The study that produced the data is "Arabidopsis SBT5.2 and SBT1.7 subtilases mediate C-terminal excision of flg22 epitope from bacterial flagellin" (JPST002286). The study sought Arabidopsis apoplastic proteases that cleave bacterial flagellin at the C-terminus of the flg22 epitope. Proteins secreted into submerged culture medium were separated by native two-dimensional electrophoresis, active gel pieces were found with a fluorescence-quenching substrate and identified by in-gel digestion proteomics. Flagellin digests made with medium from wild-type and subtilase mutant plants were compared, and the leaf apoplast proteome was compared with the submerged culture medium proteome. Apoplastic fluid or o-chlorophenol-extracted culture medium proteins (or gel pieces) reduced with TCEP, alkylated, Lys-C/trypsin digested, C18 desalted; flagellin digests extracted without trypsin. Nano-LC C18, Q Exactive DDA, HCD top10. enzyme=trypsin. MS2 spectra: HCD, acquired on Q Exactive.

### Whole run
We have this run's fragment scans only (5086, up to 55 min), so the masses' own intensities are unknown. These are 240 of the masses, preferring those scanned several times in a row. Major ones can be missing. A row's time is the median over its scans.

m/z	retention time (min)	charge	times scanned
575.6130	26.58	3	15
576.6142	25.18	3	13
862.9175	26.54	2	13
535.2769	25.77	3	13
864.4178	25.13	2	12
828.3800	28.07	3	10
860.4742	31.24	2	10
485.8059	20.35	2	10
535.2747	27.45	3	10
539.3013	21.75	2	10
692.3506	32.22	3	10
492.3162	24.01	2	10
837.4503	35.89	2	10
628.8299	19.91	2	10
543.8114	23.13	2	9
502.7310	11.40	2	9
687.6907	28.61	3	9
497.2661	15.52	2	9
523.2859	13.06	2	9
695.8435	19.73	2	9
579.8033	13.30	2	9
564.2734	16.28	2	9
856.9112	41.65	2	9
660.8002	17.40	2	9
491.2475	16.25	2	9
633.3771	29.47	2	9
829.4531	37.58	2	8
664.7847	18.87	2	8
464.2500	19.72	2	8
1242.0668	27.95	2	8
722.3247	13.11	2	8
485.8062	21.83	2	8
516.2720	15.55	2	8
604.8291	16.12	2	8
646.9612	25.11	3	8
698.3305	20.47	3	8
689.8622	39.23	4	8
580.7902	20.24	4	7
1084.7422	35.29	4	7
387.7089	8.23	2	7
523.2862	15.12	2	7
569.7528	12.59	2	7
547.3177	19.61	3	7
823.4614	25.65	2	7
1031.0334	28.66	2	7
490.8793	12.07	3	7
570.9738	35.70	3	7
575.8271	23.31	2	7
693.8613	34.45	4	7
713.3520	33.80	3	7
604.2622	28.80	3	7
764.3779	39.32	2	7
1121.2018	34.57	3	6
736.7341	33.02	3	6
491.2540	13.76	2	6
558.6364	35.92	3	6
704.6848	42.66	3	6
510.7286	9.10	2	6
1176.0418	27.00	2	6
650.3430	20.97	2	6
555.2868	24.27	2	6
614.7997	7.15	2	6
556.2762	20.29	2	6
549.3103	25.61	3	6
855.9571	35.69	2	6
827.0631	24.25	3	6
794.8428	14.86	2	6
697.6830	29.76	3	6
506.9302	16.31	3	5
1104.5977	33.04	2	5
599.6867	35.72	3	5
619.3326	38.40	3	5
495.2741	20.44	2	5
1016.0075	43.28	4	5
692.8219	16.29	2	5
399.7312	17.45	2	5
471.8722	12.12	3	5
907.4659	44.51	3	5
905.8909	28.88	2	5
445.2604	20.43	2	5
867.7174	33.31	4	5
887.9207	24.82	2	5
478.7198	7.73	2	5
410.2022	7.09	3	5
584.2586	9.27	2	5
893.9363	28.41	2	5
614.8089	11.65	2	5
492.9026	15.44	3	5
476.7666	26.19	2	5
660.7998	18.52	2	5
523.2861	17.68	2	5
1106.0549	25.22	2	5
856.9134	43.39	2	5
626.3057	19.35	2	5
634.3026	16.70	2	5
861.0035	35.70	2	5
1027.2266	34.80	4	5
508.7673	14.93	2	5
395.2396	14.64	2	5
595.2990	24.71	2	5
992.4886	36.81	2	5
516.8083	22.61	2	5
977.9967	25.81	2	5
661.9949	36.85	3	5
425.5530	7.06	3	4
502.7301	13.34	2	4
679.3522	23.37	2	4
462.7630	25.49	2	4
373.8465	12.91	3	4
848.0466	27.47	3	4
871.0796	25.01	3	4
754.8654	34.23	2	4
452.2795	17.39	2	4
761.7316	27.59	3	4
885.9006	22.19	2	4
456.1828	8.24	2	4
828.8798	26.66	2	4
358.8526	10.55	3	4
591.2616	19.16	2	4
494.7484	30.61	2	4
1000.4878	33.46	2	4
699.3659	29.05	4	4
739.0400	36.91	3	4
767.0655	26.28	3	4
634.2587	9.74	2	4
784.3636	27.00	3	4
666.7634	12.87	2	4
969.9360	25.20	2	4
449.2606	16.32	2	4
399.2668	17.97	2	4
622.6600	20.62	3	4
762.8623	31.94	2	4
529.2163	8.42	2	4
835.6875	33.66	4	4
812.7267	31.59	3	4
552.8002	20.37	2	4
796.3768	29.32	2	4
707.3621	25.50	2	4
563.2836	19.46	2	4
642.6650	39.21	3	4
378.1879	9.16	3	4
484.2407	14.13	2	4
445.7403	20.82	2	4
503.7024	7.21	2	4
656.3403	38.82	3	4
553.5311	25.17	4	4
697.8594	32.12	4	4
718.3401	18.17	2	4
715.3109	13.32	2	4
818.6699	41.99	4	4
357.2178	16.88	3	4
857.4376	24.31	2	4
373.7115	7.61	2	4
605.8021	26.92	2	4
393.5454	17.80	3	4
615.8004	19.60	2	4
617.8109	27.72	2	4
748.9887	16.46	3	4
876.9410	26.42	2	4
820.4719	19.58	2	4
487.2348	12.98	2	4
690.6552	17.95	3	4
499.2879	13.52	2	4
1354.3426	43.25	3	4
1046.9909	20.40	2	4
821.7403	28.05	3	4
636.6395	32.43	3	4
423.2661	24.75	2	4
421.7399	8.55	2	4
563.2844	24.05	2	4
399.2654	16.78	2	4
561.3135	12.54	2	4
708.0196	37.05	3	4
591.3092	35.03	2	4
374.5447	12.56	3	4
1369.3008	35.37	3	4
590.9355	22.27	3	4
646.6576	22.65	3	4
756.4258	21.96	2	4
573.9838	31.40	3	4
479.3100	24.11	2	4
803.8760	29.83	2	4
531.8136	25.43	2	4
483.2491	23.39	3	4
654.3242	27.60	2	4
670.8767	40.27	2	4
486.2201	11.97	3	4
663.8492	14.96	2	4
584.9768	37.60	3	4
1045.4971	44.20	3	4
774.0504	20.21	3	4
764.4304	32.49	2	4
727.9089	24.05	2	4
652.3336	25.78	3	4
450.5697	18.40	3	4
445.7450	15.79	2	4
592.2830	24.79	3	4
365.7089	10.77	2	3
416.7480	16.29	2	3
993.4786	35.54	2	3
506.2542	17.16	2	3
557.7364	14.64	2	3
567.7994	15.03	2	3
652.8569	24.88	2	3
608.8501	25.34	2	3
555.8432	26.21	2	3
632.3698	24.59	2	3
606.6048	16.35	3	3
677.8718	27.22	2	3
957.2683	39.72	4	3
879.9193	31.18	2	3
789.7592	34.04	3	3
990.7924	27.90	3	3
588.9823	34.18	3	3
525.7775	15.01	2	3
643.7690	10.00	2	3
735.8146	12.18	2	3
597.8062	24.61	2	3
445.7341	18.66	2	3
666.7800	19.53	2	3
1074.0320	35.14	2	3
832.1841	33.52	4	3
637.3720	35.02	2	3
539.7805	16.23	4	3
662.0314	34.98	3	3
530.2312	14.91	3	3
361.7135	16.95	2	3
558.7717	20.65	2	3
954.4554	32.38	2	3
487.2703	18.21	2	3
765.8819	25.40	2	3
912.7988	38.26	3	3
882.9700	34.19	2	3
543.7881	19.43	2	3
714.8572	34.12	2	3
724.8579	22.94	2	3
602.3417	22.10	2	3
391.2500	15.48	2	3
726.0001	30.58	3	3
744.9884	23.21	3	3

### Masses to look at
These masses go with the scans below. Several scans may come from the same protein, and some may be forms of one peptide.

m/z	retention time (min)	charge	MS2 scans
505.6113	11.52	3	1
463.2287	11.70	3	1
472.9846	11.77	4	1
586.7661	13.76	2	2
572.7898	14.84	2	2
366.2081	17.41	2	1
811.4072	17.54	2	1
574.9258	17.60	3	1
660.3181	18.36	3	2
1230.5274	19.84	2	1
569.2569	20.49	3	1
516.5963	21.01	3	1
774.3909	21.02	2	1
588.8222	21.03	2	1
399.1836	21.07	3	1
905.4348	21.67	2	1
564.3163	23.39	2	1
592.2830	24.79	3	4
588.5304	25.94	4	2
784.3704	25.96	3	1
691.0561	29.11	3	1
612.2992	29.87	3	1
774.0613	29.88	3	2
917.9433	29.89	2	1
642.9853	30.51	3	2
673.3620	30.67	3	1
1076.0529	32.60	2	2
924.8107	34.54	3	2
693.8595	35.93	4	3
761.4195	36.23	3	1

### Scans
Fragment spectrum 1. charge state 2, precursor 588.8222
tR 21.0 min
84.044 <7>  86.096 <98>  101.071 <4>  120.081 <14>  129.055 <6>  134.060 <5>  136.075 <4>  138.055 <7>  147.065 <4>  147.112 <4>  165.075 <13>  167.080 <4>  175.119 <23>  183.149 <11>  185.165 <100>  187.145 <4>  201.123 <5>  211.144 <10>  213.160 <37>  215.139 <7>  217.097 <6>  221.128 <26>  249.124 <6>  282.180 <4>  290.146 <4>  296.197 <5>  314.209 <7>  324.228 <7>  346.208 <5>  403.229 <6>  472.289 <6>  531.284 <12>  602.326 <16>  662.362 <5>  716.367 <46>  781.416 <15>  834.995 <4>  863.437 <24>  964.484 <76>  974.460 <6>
Proposed sequence: VITFNAQLDR
Probability correct: 0.99
Not ruled out: none
Source protein: a variant or close relative of glucose-6-phosphate 1-epimerase (At4g25900, Q9SVZ5, Arabidopsis thaliana)
Fragment assignments: imm(Q-NH3) (84.044); imm(L/I) (86.096); imm(Q) (101.071); imm(F) (120.081); y1 (175.119); a2 (185.165); internal-IT-CO (187.145); b2 (213.160); internal-IT (215.139); internal-TF-CO (221.128); internal-TF (249.124); y2 (290.146); b3-H2O (296.197); b3 (314.209); y3 (403.229); y4 (531.284); y5 (602.326); y6 (716.367); y7 (863.437); y8 (964.484)

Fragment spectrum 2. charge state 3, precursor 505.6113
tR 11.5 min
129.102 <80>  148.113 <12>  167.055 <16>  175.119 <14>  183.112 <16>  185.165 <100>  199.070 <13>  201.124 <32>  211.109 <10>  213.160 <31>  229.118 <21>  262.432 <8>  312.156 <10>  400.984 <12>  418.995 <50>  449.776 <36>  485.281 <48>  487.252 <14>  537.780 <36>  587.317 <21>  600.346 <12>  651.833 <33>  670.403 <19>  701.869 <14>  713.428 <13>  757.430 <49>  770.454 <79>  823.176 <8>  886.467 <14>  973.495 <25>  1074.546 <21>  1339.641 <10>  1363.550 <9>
Proposed sequence: IVEVTSESGKPVNR
Probability correct: 0.99
Not ruled out: none
Source protein: hypothetical protein (AT9943_LOCUS18402, A0A7G2F7C9, Arabidopsis thaliana)
Fragment assignments: y1 (175.119); internal-VT-H2O (183.112); a2 (185.165); internal-VT (201.124); internal-VE-H2O (211.109); b2 (213.160); internal-VE (229.118); y4 (485.281); y9^2 (487.252); y10^2 (537.780); y11^2 (587.317); y12^2 (651.833); y6 (670.403); y7 (757.430); y8 (886.467); y9 (973.495); y10 (1074.546)

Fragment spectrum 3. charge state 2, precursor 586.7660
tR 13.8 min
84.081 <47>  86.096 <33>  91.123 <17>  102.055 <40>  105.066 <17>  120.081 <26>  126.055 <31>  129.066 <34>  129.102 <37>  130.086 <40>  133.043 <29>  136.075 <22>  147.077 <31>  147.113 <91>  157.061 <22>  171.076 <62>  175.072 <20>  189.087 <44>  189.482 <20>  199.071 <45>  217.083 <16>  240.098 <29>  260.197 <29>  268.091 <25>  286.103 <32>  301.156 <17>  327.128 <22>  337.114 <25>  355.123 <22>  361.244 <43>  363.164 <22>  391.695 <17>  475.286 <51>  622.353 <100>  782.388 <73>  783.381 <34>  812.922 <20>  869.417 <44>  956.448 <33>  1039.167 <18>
Proposed sequence: ESSSC(cam)FNTIK
Probability correct: 0.99
Not ruled out: none
Source protein: 2-oxoglutarate dehydrogenase, mitochondrial (AT9943_LOCUS23167, A0A7G2FPY4, Arabidopsis thaliana)
Fragment assignments: imm(K-NH3) (84.081); imm(L/I) (86.096); a1 (102.055); imm(F) (120.081); y1-H2O (129.102); y1-NH3 (130.086); imm(C(cam)) (133.043); internal-SS-CO (147.077); y1 (147.113); internal-SS-H2O (157.061); internal-SS (175.072); a2 (189.087); b2-H2O (199.071); b2 (217.083); y2 (260.197); b3-H2O (286.103); y3 (361.244); internal-FNT (363.164); y6^2 (391.695); y4 (475.286); y5 (622.353); y6 (782.388); y7 (869.417); y8 (956.448)

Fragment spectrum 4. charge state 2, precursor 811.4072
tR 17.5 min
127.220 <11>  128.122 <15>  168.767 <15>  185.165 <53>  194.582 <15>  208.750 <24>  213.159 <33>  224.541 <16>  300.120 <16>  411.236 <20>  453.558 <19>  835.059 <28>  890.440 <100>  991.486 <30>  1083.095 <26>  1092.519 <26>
Proposed sequence: VLSETTTPNEFNAAK
Probability correct: 0.90
Not ruled out: none
Source protein: L-gulonolactone oxidase 5 (GULLO5, O81030, Arabidopsis thaliana)
Fragment assignments: a2 (185.165); b2 (213.159); y8 (890.440); y9 (991.486); y10 (1092.519)

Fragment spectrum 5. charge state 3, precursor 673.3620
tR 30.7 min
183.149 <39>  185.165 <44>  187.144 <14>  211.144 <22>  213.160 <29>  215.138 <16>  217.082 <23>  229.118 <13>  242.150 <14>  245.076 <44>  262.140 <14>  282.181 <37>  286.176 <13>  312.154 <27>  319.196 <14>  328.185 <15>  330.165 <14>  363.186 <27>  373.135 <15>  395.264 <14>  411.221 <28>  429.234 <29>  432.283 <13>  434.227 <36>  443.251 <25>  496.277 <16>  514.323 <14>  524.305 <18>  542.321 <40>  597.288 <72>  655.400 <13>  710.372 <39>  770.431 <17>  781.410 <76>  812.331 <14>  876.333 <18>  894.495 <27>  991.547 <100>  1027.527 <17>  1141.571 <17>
Proposed sequence: IVDTLIDEQPLAIYATDK
Probability correct: 0.99
Not ruled out: none
Source protein: Fasciclin-like arabinogalactan protein 1 (FLA1, Q9FM65, Arabidopsis thaliana)
Fragment assignments: internal-PL-CO (183.149); a2 (185.165); internal-TL-CO (187.144); internal-PL (211.144); b2 (213.160); internal-TL (215.138); internal-DT (217.082); internal-ID (229.118); internal-DE (245.076); y2 (262.140); internal-PLA (282.181); internal-DTL-H2O (312.154); b3 (328.185); internal-DTL (330.165); y3 (363.186); internal-DEQ (373.135); internal-PLAI (395.264); b4-H2O (411.221); b4 (429.234); y4 (434.227); internal-DTLI (443.251); y9^2 (496.277); a5 (514.323); b5-H2O (524.305); b5 (542.321); y5 (597.288); b6 (655.400); y6 (710.372); b7 (770.431); y7 (781.410); y8 (894.495); y9 (991.547); b9 (1027.527)

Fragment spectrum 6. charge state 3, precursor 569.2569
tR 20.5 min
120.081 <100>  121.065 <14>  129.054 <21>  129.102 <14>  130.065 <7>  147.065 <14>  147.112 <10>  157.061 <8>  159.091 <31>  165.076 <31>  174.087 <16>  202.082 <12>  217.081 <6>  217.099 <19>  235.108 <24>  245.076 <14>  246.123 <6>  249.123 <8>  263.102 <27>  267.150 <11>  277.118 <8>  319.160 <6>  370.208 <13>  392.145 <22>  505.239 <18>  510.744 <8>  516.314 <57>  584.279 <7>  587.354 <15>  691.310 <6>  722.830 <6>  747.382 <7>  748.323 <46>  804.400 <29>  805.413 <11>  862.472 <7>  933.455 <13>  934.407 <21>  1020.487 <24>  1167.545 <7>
Proposed sequence: EFDIYM(ox)SDITNVDK
Probability correct: 0.65
Not ruled out: none
Source protein: Uncharacterized protein LOC107764142 (LOC107764142, A0AC58SUJ4, Nicotiana tabacum), if the peptide is right
Fragment assignments: imm(F) (120.081); y1-H2O (129.102); y1 (147.112); a2 (249.123); b2 (277.118); b3 (392.145); y7 (804.400)

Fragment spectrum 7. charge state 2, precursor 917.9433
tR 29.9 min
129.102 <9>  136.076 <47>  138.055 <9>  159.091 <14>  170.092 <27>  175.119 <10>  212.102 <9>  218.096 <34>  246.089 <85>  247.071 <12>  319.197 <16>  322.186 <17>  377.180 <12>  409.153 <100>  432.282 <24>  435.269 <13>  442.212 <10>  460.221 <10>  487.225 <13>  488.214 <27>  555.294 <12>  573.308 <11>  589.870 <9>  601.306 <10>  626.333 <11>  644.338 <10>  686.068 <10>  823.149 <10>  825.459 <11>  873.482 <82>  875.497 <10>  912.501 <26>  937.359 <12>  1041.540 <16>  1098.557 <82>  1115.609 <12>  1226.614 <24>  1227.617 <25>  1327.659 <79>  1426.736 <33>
Proposed sequence: NMYVTQGESLNYLFR
Probability correct: 0.99
Not ruled out: none
Source protein: non-specific serine/threonine protein kinase (SIF2, A0A1P8AVQ6, Arabidopsis thaliana)
Fragment assignments: imm(Y) (136.076); y1 (175.119); a2 (218.096); b2 (246.089); y2 (322.186); b3 (409.153); y3 (435.269); y6 (825.459); y7 (912.501); y8 (1041.540); y9 (1098.557); y10 (1226.614); y10 13C (1227.617); y11 (1327.659); y12 (1426.736)

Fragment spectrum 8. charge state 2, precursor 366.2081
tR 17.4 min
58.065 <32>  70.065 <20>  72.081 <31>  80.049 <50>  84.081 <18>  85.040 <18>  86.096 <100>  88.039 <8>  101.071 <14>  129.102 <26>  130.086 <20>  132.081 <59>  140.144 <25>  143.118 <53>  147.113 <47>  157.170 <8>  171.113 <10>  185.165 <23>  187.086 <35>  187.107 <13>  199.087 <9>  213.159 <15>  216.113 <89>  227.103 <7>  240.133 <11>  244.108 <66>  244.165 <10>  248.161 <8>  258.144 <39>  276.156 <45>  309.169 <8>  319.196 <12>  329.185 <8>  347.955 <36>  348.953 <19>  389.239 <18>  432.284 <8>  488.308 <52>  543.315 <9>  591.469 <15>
Proposed sequence: no reliable match

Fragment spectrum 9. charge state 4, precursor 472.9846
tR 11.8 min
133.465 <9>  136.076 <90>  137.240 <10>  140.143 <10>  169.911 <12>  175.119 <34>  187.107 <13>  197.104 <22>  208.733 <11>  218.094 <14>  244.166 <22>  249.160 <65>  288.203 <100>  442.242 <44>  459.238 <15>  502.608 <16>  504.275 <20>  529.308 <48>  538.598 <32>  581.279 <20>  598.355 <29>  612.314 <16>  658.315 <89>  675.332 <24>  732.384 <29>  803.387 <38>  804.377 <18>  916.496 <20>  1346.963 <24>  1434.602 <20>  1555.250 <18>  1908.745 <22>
Proposed sequence: none found

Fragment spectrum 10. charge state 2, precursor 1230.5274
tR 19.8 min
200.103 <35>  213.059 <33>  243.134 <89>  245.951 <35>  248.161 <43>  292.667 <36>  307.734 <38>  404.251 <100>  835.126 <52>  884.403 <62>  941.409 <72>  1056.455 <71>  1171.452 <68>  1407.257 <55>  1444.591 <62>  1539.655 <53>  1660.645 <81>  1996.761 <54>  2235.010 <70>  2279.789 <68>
Proposed sequence: LEAQGNSTGGTSWDDGSDYDGVTK
Probability correct: 0.90
Not ruled out: none
Source protein: Jacalin-related lectin 34 (JAL34, O04310, Arabidopsis thaliana)
Fragment assignments: internal-AQ (200.103); b2 (243.134); y2 (248.161); y4 (404.251); y8 (884.403); y9 (941.409); y10 (1056.455); y13 (1444.591)

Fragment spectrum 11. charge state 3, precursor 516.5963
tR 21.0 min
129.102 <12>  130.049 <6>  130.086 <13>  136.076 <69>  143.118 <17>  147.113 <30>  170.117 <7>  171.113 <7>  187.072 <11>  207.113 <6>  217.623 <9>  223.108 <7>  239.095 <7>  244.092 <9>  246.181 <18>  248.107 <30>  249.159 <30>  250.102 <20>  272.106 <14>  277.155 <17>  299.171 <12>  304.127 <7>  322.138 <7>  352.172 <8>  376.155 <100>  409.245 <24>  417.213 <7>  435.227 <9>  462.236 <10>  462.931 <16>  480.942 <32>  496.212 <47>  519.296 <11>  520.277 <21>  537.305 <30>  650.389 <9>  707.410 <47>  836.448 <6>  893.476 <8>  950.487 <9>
Proposed sequence: IYASYGGEGIQYVK
Probability correct: 0.99
Not ruled out: none
Source protein: Jacalin-related lectin 34 (JAL34, O04310, Arabidopsis thaliana)
Fragment assignments: y1-H2O (129.102); y1-NH3 (130.086); imm(Y) (136.076); internal-GI-CO (143.118); y1 (147.113); internal-GI (171.113); internal-GE (187.072); internal-GGE (244.092); y2 (246.181); a2 (249.159); b2 (277.155); internal-GIQ (299.171); internal-YAS-H2O (304.127); internal-YAS (322.138); y3 (409.245); b4-H2O (417.213); b4 (435.227); internal-GIQY (462.236); y4-H2O (519.296); y4-NH3 (520.277); y4 (537.305); y5 (650.389); y6 (707.410); y7 (836.448); y8 (893.476); y9 (950.487)

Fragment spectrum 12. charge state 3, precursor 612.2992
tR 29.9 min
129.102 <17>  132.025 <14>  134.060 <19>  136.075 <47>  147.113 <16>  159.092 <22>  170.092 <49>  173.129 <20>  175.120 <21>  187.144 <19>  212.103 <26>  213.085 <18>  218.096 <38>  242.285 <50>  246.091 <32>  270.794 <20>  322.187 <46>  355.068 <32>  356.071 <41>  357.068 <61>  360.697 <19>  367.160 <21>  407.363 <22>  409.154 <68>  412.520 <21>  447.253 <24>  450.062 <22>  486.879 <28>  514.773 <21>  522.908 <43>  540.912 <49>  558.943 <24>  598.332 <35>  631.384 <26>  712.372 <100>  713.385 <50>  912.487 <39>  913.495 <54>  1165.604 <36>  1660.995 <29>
Same neutral mass as scan 7, at another charge and at about the same time. Shared peaks include that scan's b2, b3, y1, y2 and y7.
Proposed sequence: NMYVTQGESLNYLFR
Probability correct: 0.99
Not ruled out: none
Source protein: non-specific serine/threonine protein kinase (SIF2, A0A1P8AVQ6, Arabidopsis thaliana)
Fragment assignments: imm(Y) (136.075); y1 (175.120); a2 (218.096); b2 (246.091); y2 (322.187); b3 (409.154); y4 (598.332); y5 (712.372); y7 (912.487)

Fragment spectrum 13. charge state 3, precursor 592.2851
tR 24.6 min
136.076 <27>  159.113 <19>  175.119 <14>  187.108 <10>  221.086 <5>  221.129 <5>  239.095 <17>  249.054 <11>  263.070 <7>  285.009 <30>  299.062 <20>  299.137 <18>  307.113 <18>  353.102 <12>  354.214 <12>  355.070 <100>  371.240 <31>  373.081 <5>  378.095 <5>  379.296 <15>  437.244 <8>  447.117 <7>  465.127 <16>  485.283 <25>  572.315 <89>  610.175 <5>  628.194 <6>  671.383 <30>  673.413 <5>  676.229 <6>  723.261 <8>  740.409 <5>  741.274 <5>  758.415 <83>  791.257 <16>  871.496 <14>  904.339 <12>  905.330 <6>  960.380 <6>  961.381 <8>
Proposed sequence: YYSM(ox)DDLLSVSNPVR
Probability correct: 0.90
Not ruled out: none
Source protein: Fasciclin-like arabinogalactan protein 9 (FLA9, Q9ZWA8, Arabidopsis thaliana)
Fragment assignments: imm(Y) (136.076); internal-SV-CO (159.113); y1 (175.119); internal-SV (187.108); internal-M(ox)D (263.070); a2 (299.137); y3-NH3 (354.214); y3 (371.240); internal-M(ox)DD (378.095); internal-SM(ox)DD (465.127); y4 (485.283); y5 (572.315); y6 (671.383); b5 (676.229); y7-H2O (740.409); y7 (758.415); b6 (791.257); y8 (871.496); b7 (904.339)

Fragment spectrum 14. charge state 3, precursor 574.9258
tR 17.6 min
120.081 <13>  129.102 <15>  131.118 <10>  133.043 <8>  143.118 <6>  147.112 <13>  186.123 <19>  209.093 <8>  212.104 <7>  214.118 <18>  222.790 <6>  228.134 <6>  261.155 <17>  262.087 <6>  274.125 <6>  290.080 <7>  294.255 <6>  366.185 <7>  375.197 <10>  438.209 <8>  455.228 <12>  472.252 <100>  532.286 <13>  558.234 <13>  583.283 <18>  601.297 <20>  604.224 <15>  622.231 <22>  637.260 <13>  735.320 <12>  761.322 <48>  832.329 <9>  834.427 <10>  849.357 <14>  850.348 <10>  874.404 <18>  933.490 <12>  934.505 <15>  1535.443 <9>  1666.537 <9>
Proposed sequence: (ac)-MEDKIQSDDFTSHK
Probability correct: 0.60
Not ruled out: none
Source protein: Protein DETOXIFICATION 54 (DTX54, Q9LE20, Arabidopsis thaliana), if the peptide is right
Fragment assignments: imm(F) (120.081); y1-H2O (129.102); y1 (147.112); y4-NH3 (455.228); y4 (472.252); y7 (849.357); b7 (874.404)

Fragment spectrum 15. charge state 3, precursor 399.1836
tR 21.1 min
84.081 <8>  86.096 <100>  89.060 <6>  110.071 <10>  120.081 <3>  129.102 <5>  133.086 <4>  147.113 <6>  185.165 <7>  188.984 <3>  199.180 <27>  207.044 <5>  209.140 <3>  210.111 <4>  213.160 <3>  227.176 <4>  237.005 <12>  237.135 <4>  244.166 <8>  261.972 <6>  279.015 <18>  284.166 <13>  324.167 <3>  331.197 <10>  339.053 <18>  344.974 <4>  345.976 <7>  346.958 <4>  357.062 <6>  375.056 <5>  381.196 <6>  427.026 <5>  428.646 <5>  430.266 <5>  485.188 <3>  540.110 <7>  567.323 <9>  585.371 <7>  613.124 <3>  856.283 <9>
Proposed sequence: no peptide assigned

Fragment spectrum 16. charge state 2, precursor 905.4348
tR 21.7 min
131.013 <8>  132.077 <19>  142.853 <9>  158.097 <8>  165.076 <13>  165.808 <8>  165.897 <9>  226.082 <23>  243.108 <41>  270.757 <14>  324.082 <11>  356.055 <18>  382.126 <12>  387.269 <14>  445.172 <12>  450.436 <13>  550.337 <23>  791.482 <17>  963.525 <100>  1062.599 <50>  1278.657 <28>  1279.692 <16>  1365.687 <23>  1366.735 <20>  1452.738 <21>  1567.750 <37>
Proposed sequence: NQDSSSEVGDQIYIVR
Probability correct: 0.99
Not ruled out: none
Source protein: Purple acid phosphatase 15 (PAP15, Q9SFU3, Arabidopsis thaliana)
Fragment assignments: b2-NH3 (226.082); b2 (243.108); y3 (387.269); b4 (445.172); y4 (550.337); y6 (791.482); y8 (963.525); y9 (1062.599); y11 (1278.657); y12 (1365.687); y13 (1452.738); y14 (1567.750)

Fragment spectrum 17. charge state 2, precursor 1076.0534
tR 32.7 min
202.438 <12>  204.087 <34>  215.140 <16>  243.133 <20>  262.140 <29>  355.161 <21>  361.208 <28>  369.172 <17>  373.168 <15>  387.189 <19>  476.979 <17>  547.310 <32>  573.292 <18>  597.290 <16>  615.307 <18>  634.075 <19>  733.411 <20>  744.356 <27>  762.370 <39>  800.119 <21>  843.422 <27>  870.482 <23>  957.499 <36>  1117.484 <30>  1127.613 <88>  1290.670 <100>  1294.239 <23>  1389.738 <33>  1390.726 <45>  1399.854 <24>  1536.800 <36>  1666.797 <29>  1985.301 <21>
Proposed sequence: VGDTLEFVYGLSHSVSVVDK
Probability correct: 0.99
Not ruled out: none
Source protein: Uclacyanin-3 (UCC3, Q96316, Arabidopsis thaliana)
Fragment assignments: internal-TL (215.140); internal-LE (243.133); y2 (262.140); b4-H2O (355.161); y3 (361.208); b4 (373.168); internal-GDTL (387.189); y5 (547.310); b6-H2O (597.290); b6 (615.307); y7 (733.411); b7-H2O (744.356); b7 (762.370); b8-H2O (843.422); y8 (870.482); y9 (957.499); y11 (1127.613); y12 (1290.670); y13 (1389.738); y14 (1536.800)

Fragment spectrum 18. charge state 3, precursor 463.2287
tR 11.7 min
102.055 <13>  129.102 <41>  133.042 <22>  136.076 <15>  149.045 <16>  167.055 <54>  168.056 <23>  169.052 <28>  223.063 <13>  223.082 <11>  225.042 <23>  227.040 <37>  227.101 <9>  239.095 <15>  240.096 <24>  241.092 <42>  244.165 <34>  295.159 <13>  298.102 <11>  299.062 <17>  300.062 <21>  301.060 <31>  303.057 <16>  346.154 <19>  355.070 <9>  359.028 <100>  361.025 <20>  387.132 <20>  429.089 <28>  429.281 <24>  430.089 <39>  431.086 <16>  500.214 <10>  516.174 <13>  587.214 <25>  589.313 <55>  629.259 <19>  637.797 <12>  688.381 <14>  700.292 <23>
Proposed sequence: (ac)-NDSRNGLWQQK
Probability correct: 0.60
Not ruled out: none
Source protein: Pentatricopeptide repeat-containing protein At1g08070, chloroplastic-like (LOC107825888, A0A1S4D4U2, Nicotiana tabacum), if the peptide is right
Fragment assignments: y1-H2O (129.102); y4^2 (295.159); y4 (589.313); b5 (629.259)

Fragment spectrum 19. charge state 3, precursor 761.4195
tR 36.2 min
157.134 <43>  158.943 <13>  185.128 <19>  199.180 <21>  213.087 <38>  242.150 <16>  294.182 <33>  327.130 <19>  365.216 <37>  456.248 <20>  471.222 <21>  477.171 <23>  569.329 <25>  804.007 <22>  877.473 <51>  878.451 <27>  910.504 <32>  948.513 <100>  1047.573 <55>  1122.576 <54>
Proposed sequence: AIGVDLLNNPDLVANDAVIAFK
Probability correct: 0.99
Not ruled out: none
Source protein: Basic endochitinase B (CHI-B, P19171, Arabidopsis thaliana)
Fragment assignments: a2 (157.134); b2 (185.128); internal-PD (213.087); b3 (242.150); y2 (294.182); internal-NPD (327.130); y3 (365.216); b5 (456.248); b6 (569.329); y8 (877.473); b9 (910.504); y9 (948.513); y10 (1047.573); b11 (1122.576)

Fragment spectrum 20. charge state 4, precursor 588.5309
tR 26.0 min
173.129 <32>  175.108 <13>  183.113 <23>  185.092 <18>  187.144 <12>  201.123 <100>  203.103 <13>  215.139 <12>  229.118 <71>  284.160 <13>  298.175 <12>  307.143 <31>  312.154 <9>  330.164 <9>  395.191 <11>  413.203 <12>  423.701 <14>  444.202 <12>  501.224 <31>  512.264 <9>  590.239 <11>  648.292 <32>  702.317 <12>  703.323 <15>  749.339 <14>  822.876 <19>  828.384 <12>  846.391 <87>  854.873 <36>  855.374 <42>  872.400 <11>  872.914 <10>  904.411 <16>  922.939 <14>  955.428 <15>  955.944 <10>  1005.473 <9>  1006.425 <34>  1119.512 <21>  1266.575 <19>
Proposed sequence: IDLTTVGTM(ox)HFLC(cam)PTFGHC(cam)K
Probability correct: 0.98
Not ruled out: none
Source protein: Uclacyanin-3 (UCC3, Q96316, Arabidopsis thaliana)
Fragment assignments: internal-TT-CO (175.108); internal-TT-H2O (185.092); internal-LT-CO (187.144); a2 (201.123); internal-TT (203.103); internal-LT (215.139); b2 (229.118); y2 (307.143); internal-DLT-H2O (312.154); internal-DLT (330.164); y7^2 (423.701); y3 (444.202); y4 (501.224); y5 (648.292); y11^2 (702.317); y6 (749.339); y14-CH4SO^2 (822.876); y7-H2O (828.384); y7 (846.391); y14^2 (854.873); y14^2 13C (855.374); y15^2 (904.411); y8 (1006.425); y9 (1119.512); y10 (1266.575)

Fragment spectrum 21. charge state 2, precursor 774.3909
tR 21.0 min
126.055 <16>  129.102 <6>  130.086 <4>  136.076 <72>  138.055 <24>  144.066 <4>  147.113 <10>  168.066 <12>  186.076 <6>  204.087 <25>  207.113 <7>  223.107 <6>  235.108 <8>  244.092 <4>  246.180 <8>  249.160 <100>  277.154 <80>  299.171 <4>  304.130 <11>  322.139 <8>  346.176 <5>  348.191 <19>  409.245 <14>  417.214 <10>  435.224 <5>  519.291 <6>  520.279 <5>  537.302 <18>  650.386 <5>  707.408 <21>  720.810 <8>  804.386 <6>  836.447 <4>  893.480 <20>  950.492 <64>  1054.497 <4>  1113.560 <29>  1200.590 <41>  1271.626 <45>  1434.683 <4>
The same neutral mass as scan 11, in a different charge state and at about the same time. The peaks in common include scan 11's y2, y3, y4, y5, y6, y7, y8 and y9.
Proposed sequence: IYASYGGEGIQYVK
Probability correct: 0.99
Not ruled out: none
Source protein: Jacalin-related lectin 34 (JAL34, O04310, Arabidopsis thaliana)
Fragment assignments: y1-H2O (129.102); y1-NH3 (130.086); imm(Y) (136.076); y1 (147.113); internal-YA-CO (207.113); internal-YA (235.108); internal-GGE (244.092); y2 (246.180); a2 (249.160); b2 (277.154); internal-GIQ (299.171); internal-YAS-H2O (304.130); internal-YAS (322.139); b3 (348.191); y3 (409.245); b4-H2O (417.214); b4 (435.224); y4-H2O (519.291); y4-NH3 (520.279); y4 (537.302); y5 (650.386); y6 (707.408); y7 (836.447); y8 (893.480); y9 (950.492); y10 (1113.560); y11 (1200.590); y12 (1271.626); y13 (1434.683)

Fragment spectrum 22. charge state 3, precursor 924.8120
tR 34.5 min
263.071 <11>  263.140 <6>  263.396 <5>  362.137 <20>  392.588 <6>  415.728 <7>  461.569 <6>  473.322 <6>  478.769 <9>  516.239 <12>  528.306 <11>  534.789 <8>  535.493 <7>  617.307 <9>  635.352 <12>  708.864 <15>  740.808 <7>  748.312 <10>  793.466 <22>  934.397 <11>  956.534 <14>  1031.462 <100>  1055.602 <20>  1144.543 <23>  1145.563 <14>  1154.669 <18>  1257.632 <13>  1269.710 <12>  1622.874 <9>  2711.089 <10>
Proposed sequence: QQRPLAVYVVDM(ox)VLLPGEMFGEHK
Probability correct: 0.90
Not ruled out: none
Source protein: Fasciclin-like arabinogalactan protein 9 (FLA9, Q9ZWA8, Arabidopsis thaliana)
Fragment assignments: internal-DM(ox) (263.071); internal-VY (263.140); internal-VDM(ox) (362.137); b8^2 (478.769); y9^2 (516.239); b9^2 (528.306); y5 (617.307); b11^2 (635.352); b12^2 (708.864); b7 (793.466); y8 (934.397); b8 (956.534); y9 (1031.462); b9 (1055.602); y10 (1144.543); b10 (1154.669); y11 (1257.632); b11 (1269.710)

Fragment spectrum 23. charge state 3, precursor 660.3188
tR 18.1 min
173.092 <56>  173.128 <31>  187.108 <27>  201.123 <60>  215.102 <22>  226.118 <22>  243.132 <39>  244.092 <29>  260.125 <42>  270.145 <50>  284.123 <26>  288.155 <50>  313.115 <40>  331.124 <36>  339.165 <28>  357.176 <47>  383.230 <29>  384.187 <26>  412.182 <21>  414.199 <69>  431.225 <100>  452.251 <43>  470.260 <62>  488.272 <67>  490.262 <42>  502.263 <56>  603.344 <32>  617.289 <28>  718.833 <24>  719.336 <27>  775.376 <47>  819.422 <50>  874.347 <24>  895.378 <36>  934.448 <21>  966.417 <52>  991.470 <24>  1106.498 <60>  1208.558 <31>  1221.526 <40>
Proposed sequence: no peptide assigned
Some peaks fit a peptide that may have been co-isolated: VDDGDSEISLDR, charge 2, m/z 660.80; its peaks: b2 (215.102); y4 (490.262); y5 (603.344); y7 (819.422); y8 (934.448); y9 (991.470); y10 (1106.498); y11 (1221.526)

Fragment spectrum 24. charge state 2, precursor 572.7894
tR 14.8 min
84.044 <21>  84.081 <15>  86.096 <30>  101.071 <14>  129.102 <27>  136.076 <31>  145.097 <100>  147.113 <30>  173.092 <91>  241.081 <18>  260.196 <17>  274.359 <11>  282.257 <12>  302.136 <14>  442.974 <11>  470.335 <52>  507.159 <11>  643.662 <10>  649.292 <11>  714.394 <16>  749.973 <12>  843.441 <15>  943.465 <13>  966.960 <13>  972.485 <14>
Proposed sequence: TAEEEDPIIK
Probability correct: 0.99
Not ruled out: none
Source protein: MD-2-related lipid recognition domain-containing protein (MRO11.13, Q9FF97, Arabidopsis thaliana)
Fragment assignments: imm(E-H2O) (84.044); imm(K-NH3) (84.081); imm(L/I) (86.096); y1-H2O (129.102); a2 (145.097); y1 (147.113); b2 (173.092); y2 (260.196); b3 (302.136); y4 (470.335); y6 (714.394); y7 (843.441); y8 (972.485)

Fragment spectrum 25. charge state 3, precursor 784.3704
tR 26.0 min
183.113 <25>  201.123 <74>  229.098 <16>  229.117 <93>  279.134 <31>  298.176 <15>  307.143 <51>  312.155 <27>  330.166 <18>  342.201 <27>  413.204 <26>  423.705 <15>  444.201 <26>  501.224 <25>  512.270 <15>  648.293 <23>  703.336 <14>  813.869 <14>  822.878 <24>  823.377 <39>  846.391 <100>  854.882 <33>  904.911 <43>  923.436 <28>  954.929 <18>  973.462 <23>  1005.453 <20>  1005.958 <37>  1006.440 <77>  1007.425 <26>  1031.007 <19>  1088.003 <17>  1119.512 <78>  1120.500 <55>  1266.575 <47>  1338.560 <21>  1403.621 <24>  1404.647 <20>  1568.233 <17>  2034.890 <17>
The same neutral mass as scan 20, in a different charge state and at about the same time. Recurring here: scan 20's y4, y5, y7, y7^2, y8, y9, y10 and y14^2.
Proposed sequence: IDLTTVGTM(ox)HFLC(cam)PTFGHC(cam)K
Probability correct: 0.99
Not ruled out: none
Source protein: Uclacyanin-3 (UCC3, Q96316, Arabidopsis thaliana)
Fragment assignments: a2 (201.123); b2 (229.117); y2 (307.143); internal-DLT-H2O (312.155); internal-DLT (330.166); b3 (342.201); y7^2 (423.705); y3 (444.201); y4 (501.224); y5 (648.293); y14-CH4SO^2 (822.878); y14-CH4SO^2 13C (823.377); y7 (846.391); y14^2 (854.882); y16^2 (954.929); y17^2 (1005.453); y17^2 13C (1005.958); y8 (1006.440); y9 (1119.512); y10 (1266.575); y11 (1403.621)

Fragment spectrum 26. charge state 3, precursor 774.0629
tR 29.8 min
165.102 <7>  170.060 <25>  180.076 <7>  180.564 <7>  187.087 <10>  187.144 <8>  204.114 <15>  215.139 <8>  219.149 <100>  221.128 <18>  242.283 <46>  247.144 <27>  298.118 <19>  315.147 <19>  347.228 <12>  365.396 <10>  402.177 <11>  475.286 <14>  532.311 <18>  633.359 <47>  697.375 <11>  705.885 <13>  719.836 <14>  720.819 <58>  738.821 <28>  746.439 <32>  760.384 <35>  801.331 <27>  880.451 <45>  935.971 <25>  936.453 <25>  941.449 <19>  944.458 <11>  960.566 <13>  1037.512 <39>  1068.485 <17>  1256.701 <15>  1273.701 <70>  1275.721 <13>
Proposed sequence: FVWQSFDHPTDTLLTGQSLK
Probability correct: 0.90
Not ruled out: none
Source protein: EP1-like glycoprotein 2 (At1g78830, Q9ZVA2, Arabidopsis thaliana)
Fragment assignments: internal-TL-CO (187.144); internal-TL (215.139); a2 (219.149); b2 (247.144); internal-WQ (315.147); y3 (347.228); internal-WQS (402.177); y4 (475.286); y5 (532.311); y6 (633.359); y13-NH3^2 (697.375); y13^2 (705.885); y7 (746.439); y16^2 (880.451); y17-NH3^2 (935.971); y17^2 (944.458); y9 (960.566); y18^2 (1037.512); y12 (1273.701)

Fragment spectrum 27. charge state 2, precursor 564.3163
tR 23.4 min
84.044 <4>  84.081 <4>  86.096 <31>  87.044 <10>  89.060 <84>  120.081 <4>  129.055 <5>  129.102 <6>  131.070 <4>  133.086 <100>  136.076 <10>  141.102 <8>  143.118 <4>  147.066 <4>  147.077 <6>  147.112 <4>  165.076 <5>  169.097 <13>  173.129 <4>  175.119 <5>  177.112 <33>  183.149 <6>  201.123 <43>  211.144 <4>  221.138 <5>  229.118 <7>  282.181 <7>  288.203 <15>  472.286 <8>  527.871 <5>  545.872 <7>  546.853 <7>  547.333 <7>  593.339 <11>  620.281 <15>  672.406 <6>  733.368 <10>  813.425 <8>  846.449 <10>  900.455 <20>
Proposed sequence: APLLLGC(cam)DIR
Probability correct: 0.99
Not ruled out: none
Source protein: Alpha-galactosidase 1 (AGAL1, Q9FT97, Arabidopsis thaliana) (or a close relative)
Fragment assignments: imm(L/I) (86.096); a2 (141.102); b2 (169.097); y1 (175.119); b3 (282.181); y2 (288.203); y5 (620.281); y6 (733.368); y7 (846.449)

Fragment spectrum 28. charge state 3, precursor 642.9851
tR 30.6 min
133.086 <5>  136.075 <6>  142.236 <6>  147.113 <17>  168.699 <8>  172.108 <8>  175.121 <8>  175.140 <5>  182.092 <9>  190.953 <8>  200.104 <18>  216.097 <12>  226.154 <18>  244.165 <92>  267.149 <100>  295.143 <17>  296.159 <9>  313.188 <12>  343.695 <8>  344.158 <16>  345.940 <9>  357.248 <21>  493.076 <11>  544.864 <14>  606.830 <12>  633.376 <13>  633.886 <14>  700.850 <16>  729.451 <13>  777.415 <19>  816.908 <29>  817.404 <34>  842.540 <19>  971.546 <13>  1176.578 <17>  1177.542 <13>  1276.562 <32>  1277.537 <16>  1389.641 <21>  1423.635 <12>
Proposed sequence: FFSQQLDHFSFADLPK
Probability correct: 0.90
Not ruled out: none
Source protein: 2-oxoglutarate dehydrogenase, mitochondrial (AT9943_LOCUS23167, A0A7G2FPY4, Arabidopsis thaliana)
Fragment assignments: y1 (147.113); internal-SQ (216.097); y2-H2O (226.154); y2 (244.165); a2 (267.149); b2 (295.143); internal-SQQ (344.158); y3 (357.248); y12-NH3^2 (700.850); y7 (777.415); y14^2 (816.908); y14^2 13C (817.404); y10 (1176.578)

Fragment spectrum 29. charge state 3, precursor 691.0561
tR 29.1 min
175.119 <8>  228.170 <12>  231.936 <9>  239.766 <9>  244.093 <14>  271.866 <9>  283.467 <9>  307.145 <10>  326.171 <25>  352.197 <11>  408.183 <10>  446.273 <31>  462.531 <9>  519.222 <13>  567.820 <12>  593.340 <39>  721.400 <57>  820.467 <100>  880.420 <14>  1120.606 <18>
Proposed sequence: VKPLDPTSINSVVQFGTLR
Probability correct: 0.90
Not ruled out: none
Source protein: Purple acid phosphatase 15 (PAP15, Q9SFU3, Arabidopsis thaliana)
Fragment assignments: y1 (175.119); b2 (228.170); internal-PLD (326.171); y6-H2O^2 (352.197); y4 (446.273); y5 (593.340); y6 (721.400); y7 (820.467); y10 (1120.606)

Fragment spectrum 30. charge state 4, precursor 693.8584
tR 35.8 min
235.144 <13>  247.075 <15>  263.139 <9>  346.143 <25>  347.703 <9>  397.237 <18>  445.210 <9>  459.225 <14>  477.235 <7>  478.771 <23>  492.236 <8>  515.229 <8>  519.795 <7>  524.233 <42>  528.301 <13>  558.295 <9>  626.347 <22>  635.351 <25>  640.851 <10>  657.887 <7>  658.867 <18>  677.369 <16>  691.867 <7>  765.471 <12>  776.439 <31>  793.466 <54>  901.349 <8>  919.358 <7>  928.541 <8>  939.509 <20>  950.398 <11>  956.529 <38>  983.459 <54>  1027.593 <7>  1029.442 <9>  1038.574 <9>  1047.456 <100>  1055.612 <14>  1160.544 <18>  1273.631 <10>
The same neutral mass as scan 22, in a different charge state. A modification may sit on another residue here, which would move the fragments between the two sites. Shared peaks include that scan's b7, b8, b8^2, b9, b9^2 and b11^2.
Proposed sequence: QQRPLAVYVVDMVLLPGEM(ox)FGEHK
Probability correct: 0.90
Not ruled out: none
Source protein: Fasciclin-like arabinogalactan protein 9 (FLA9, Q9ZWA8, Arabidopsis thaliana)
Fragment assignments: internal-VY-CO (235.144); internal-DM (247.075); internal-VY (263.139); internal-VDM (346.143); b6^2 (347.703); b7^2 (397.237); internal-VVDM (445.210); internal-DMVL (459.225); internal-YVVD (477.235); b8^2 (478.771); y9-CH4SO^2 (492.236); y9-H2O^2 (515.229); b9-NH3^2 (519.795); y9^2 (524.233); b9^2 (528.301); b11-H2O^2 (626.347); b11^2 (635.351); b6-NH3 (677.369); b12-H2O^2 (691.867); a7 (765.471); b7-NH3 (776.439); b7 (793.466); a8 (928.541); b8-NH3 (939.509); y8 (950.398); b8 (956.529); y9-CH4SO (983.459); y9-H2O (1029.442); b9-NH3 (1038.574); y9 (1047.456); b9 (1055.612); y10 (1160.544); y11 (1273.631)

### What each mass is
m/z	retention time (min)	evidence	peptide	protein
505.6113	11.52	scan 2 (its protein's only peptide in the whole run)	IVEVTSESGKPVNR	hypothetical protein (A0A7G2F7C9) (rests on one peptide)
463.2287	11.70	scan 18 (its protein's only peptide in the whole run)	(ac)-NDSRNGLWQQK (uncertain)	Pentatricopeptide repeat-containing protein At1g08070, chloroplastic-like (A0A1S4D4U2), if the peptide is right (rests on one peptide)
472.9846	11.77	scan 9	unassigned	-
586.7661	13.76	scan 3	ESSSC(cam)FNTIK	2-oxoglutarate dehydrogenase, mitochondrial (A0A7G2FPY4)
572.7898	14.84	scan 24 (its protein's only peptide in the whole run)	TAEEEDPIIK	MRO11.13 (rests on one peptide)
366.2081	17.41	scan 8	unassigned	-
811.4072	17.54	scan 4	VLSETTTPNEFNAAK	GULLO5
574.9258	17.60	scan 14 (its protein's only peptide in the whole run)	(ac)-MEDKIQSDDFTSHK (uncertain)	DTX54, if the peptide is right (rests on one peptide)
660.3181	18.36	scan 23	unassigned	-
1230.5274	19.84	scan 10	LEAQGNSTGGTSWDDGSDYDGVTK	JAL34
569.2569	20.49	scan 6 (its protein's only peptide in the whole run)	EFDIYM(ox)SDITNVDK (uncertain)	Uncharacterized protein LOC107764142 (A0AC58SUJ4), if the peptide is right (rests on one peptide)
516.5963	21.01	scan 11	IYASYGGEGIQYVK	JAL34
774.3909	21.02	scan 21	IYASYGGEGIQYVK	JAL34
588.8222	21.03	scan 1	VITFNAQLDR	a variant or close relative of glucose-6-phosphate 1-epimerase (Q9SVZ5)
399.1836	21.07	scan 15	unassigned	-
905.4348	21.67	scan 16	NQDSSSEVGDQIYIVR	PAP15
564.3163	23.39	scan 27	APLLLGC(cam)DIR	AGAL1 (or a close relative)
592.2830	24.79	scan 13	YYSM(ox)DDLLSVSNPVR	FLA9
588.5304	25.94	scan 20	IDLTTVGTM(ox)HFLC(cam)PTFGHC(cam)K	UCC3
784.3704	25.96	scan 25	IDLTTVGTM(ox)HFLC(cam)PTFGHC(cam)K	UCC3
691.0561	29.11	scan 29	VKPLDPTSINSVVQFGTLR	PAP15
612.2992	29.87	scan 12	NMYVTQGESLNYLFR	SIF2
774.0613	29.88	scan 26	FVWQSFDHPTDTLLTGQSLK	At1g78830
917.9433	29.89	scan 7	NMYVTQGESLNYLFR	SIF2
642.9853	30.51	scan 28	FFSQQLDHFSFADLPK	2-oxoglutarate dehydrogenase, mitochondrial (A0A7G2FPY4)
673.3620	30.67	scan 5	IVDTLIDEQPLAIYATDK	FLA1
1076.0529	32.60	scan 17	VGDTLEFVYGLSHSVSVVDK	UCC3
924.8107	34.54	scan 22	QQRPLAVYVVDM(ox)VLLPGEMFGEHK	FLA9
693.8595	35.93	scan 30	QQRPLAVYVVDMVLLPGEM(ox)FGEHK	FLA9
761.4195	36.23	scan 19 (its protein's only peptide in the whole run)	AIGVDLLNNPDLVANDAVIAFK	CHI-B (rests on one peptide)

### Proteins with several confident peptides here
- Scans 3 and 28: 2 peptides of 2-oxoglutarate dehydrogenase, mitochondrial (AT9943_LOCUS23167, A0A7G2FPY4, Arabidopsis thaliana). These scans cover residues 1044-1059 and 1224-1233 of its 1497 residues.
- Scans 10, 11 and 21: 2 peptides of Jacalin-related lectin 34 (JAL34, O04310, Arabidopsis thaliana). These scans cover residues 255-292 of its 705 residues.
- Scans 13, 22 and 30: 2 peptides of Fasciclin-like arabinogalactan protein 9 (FLA9, Q9ZWA8, Arabidopsis thaliana). These scans cover residues 115-129 and 168-191 of its 247 residues.
- Scans 16 and 29: 2 peptides of Purple acid phosphatase 15 (PAP15, Q9SFU3, Arabidopsis thaliana). These scans cover residues 93-111 and 502-517 of its 532 residues.
- Scans 17, 20 and 25: 2 peptides of Uclacyanin-3 (UCC3, Q96316, Arabidopsis thaliana). These scans cover residues 49-68 and 90-109 of its 222 residues.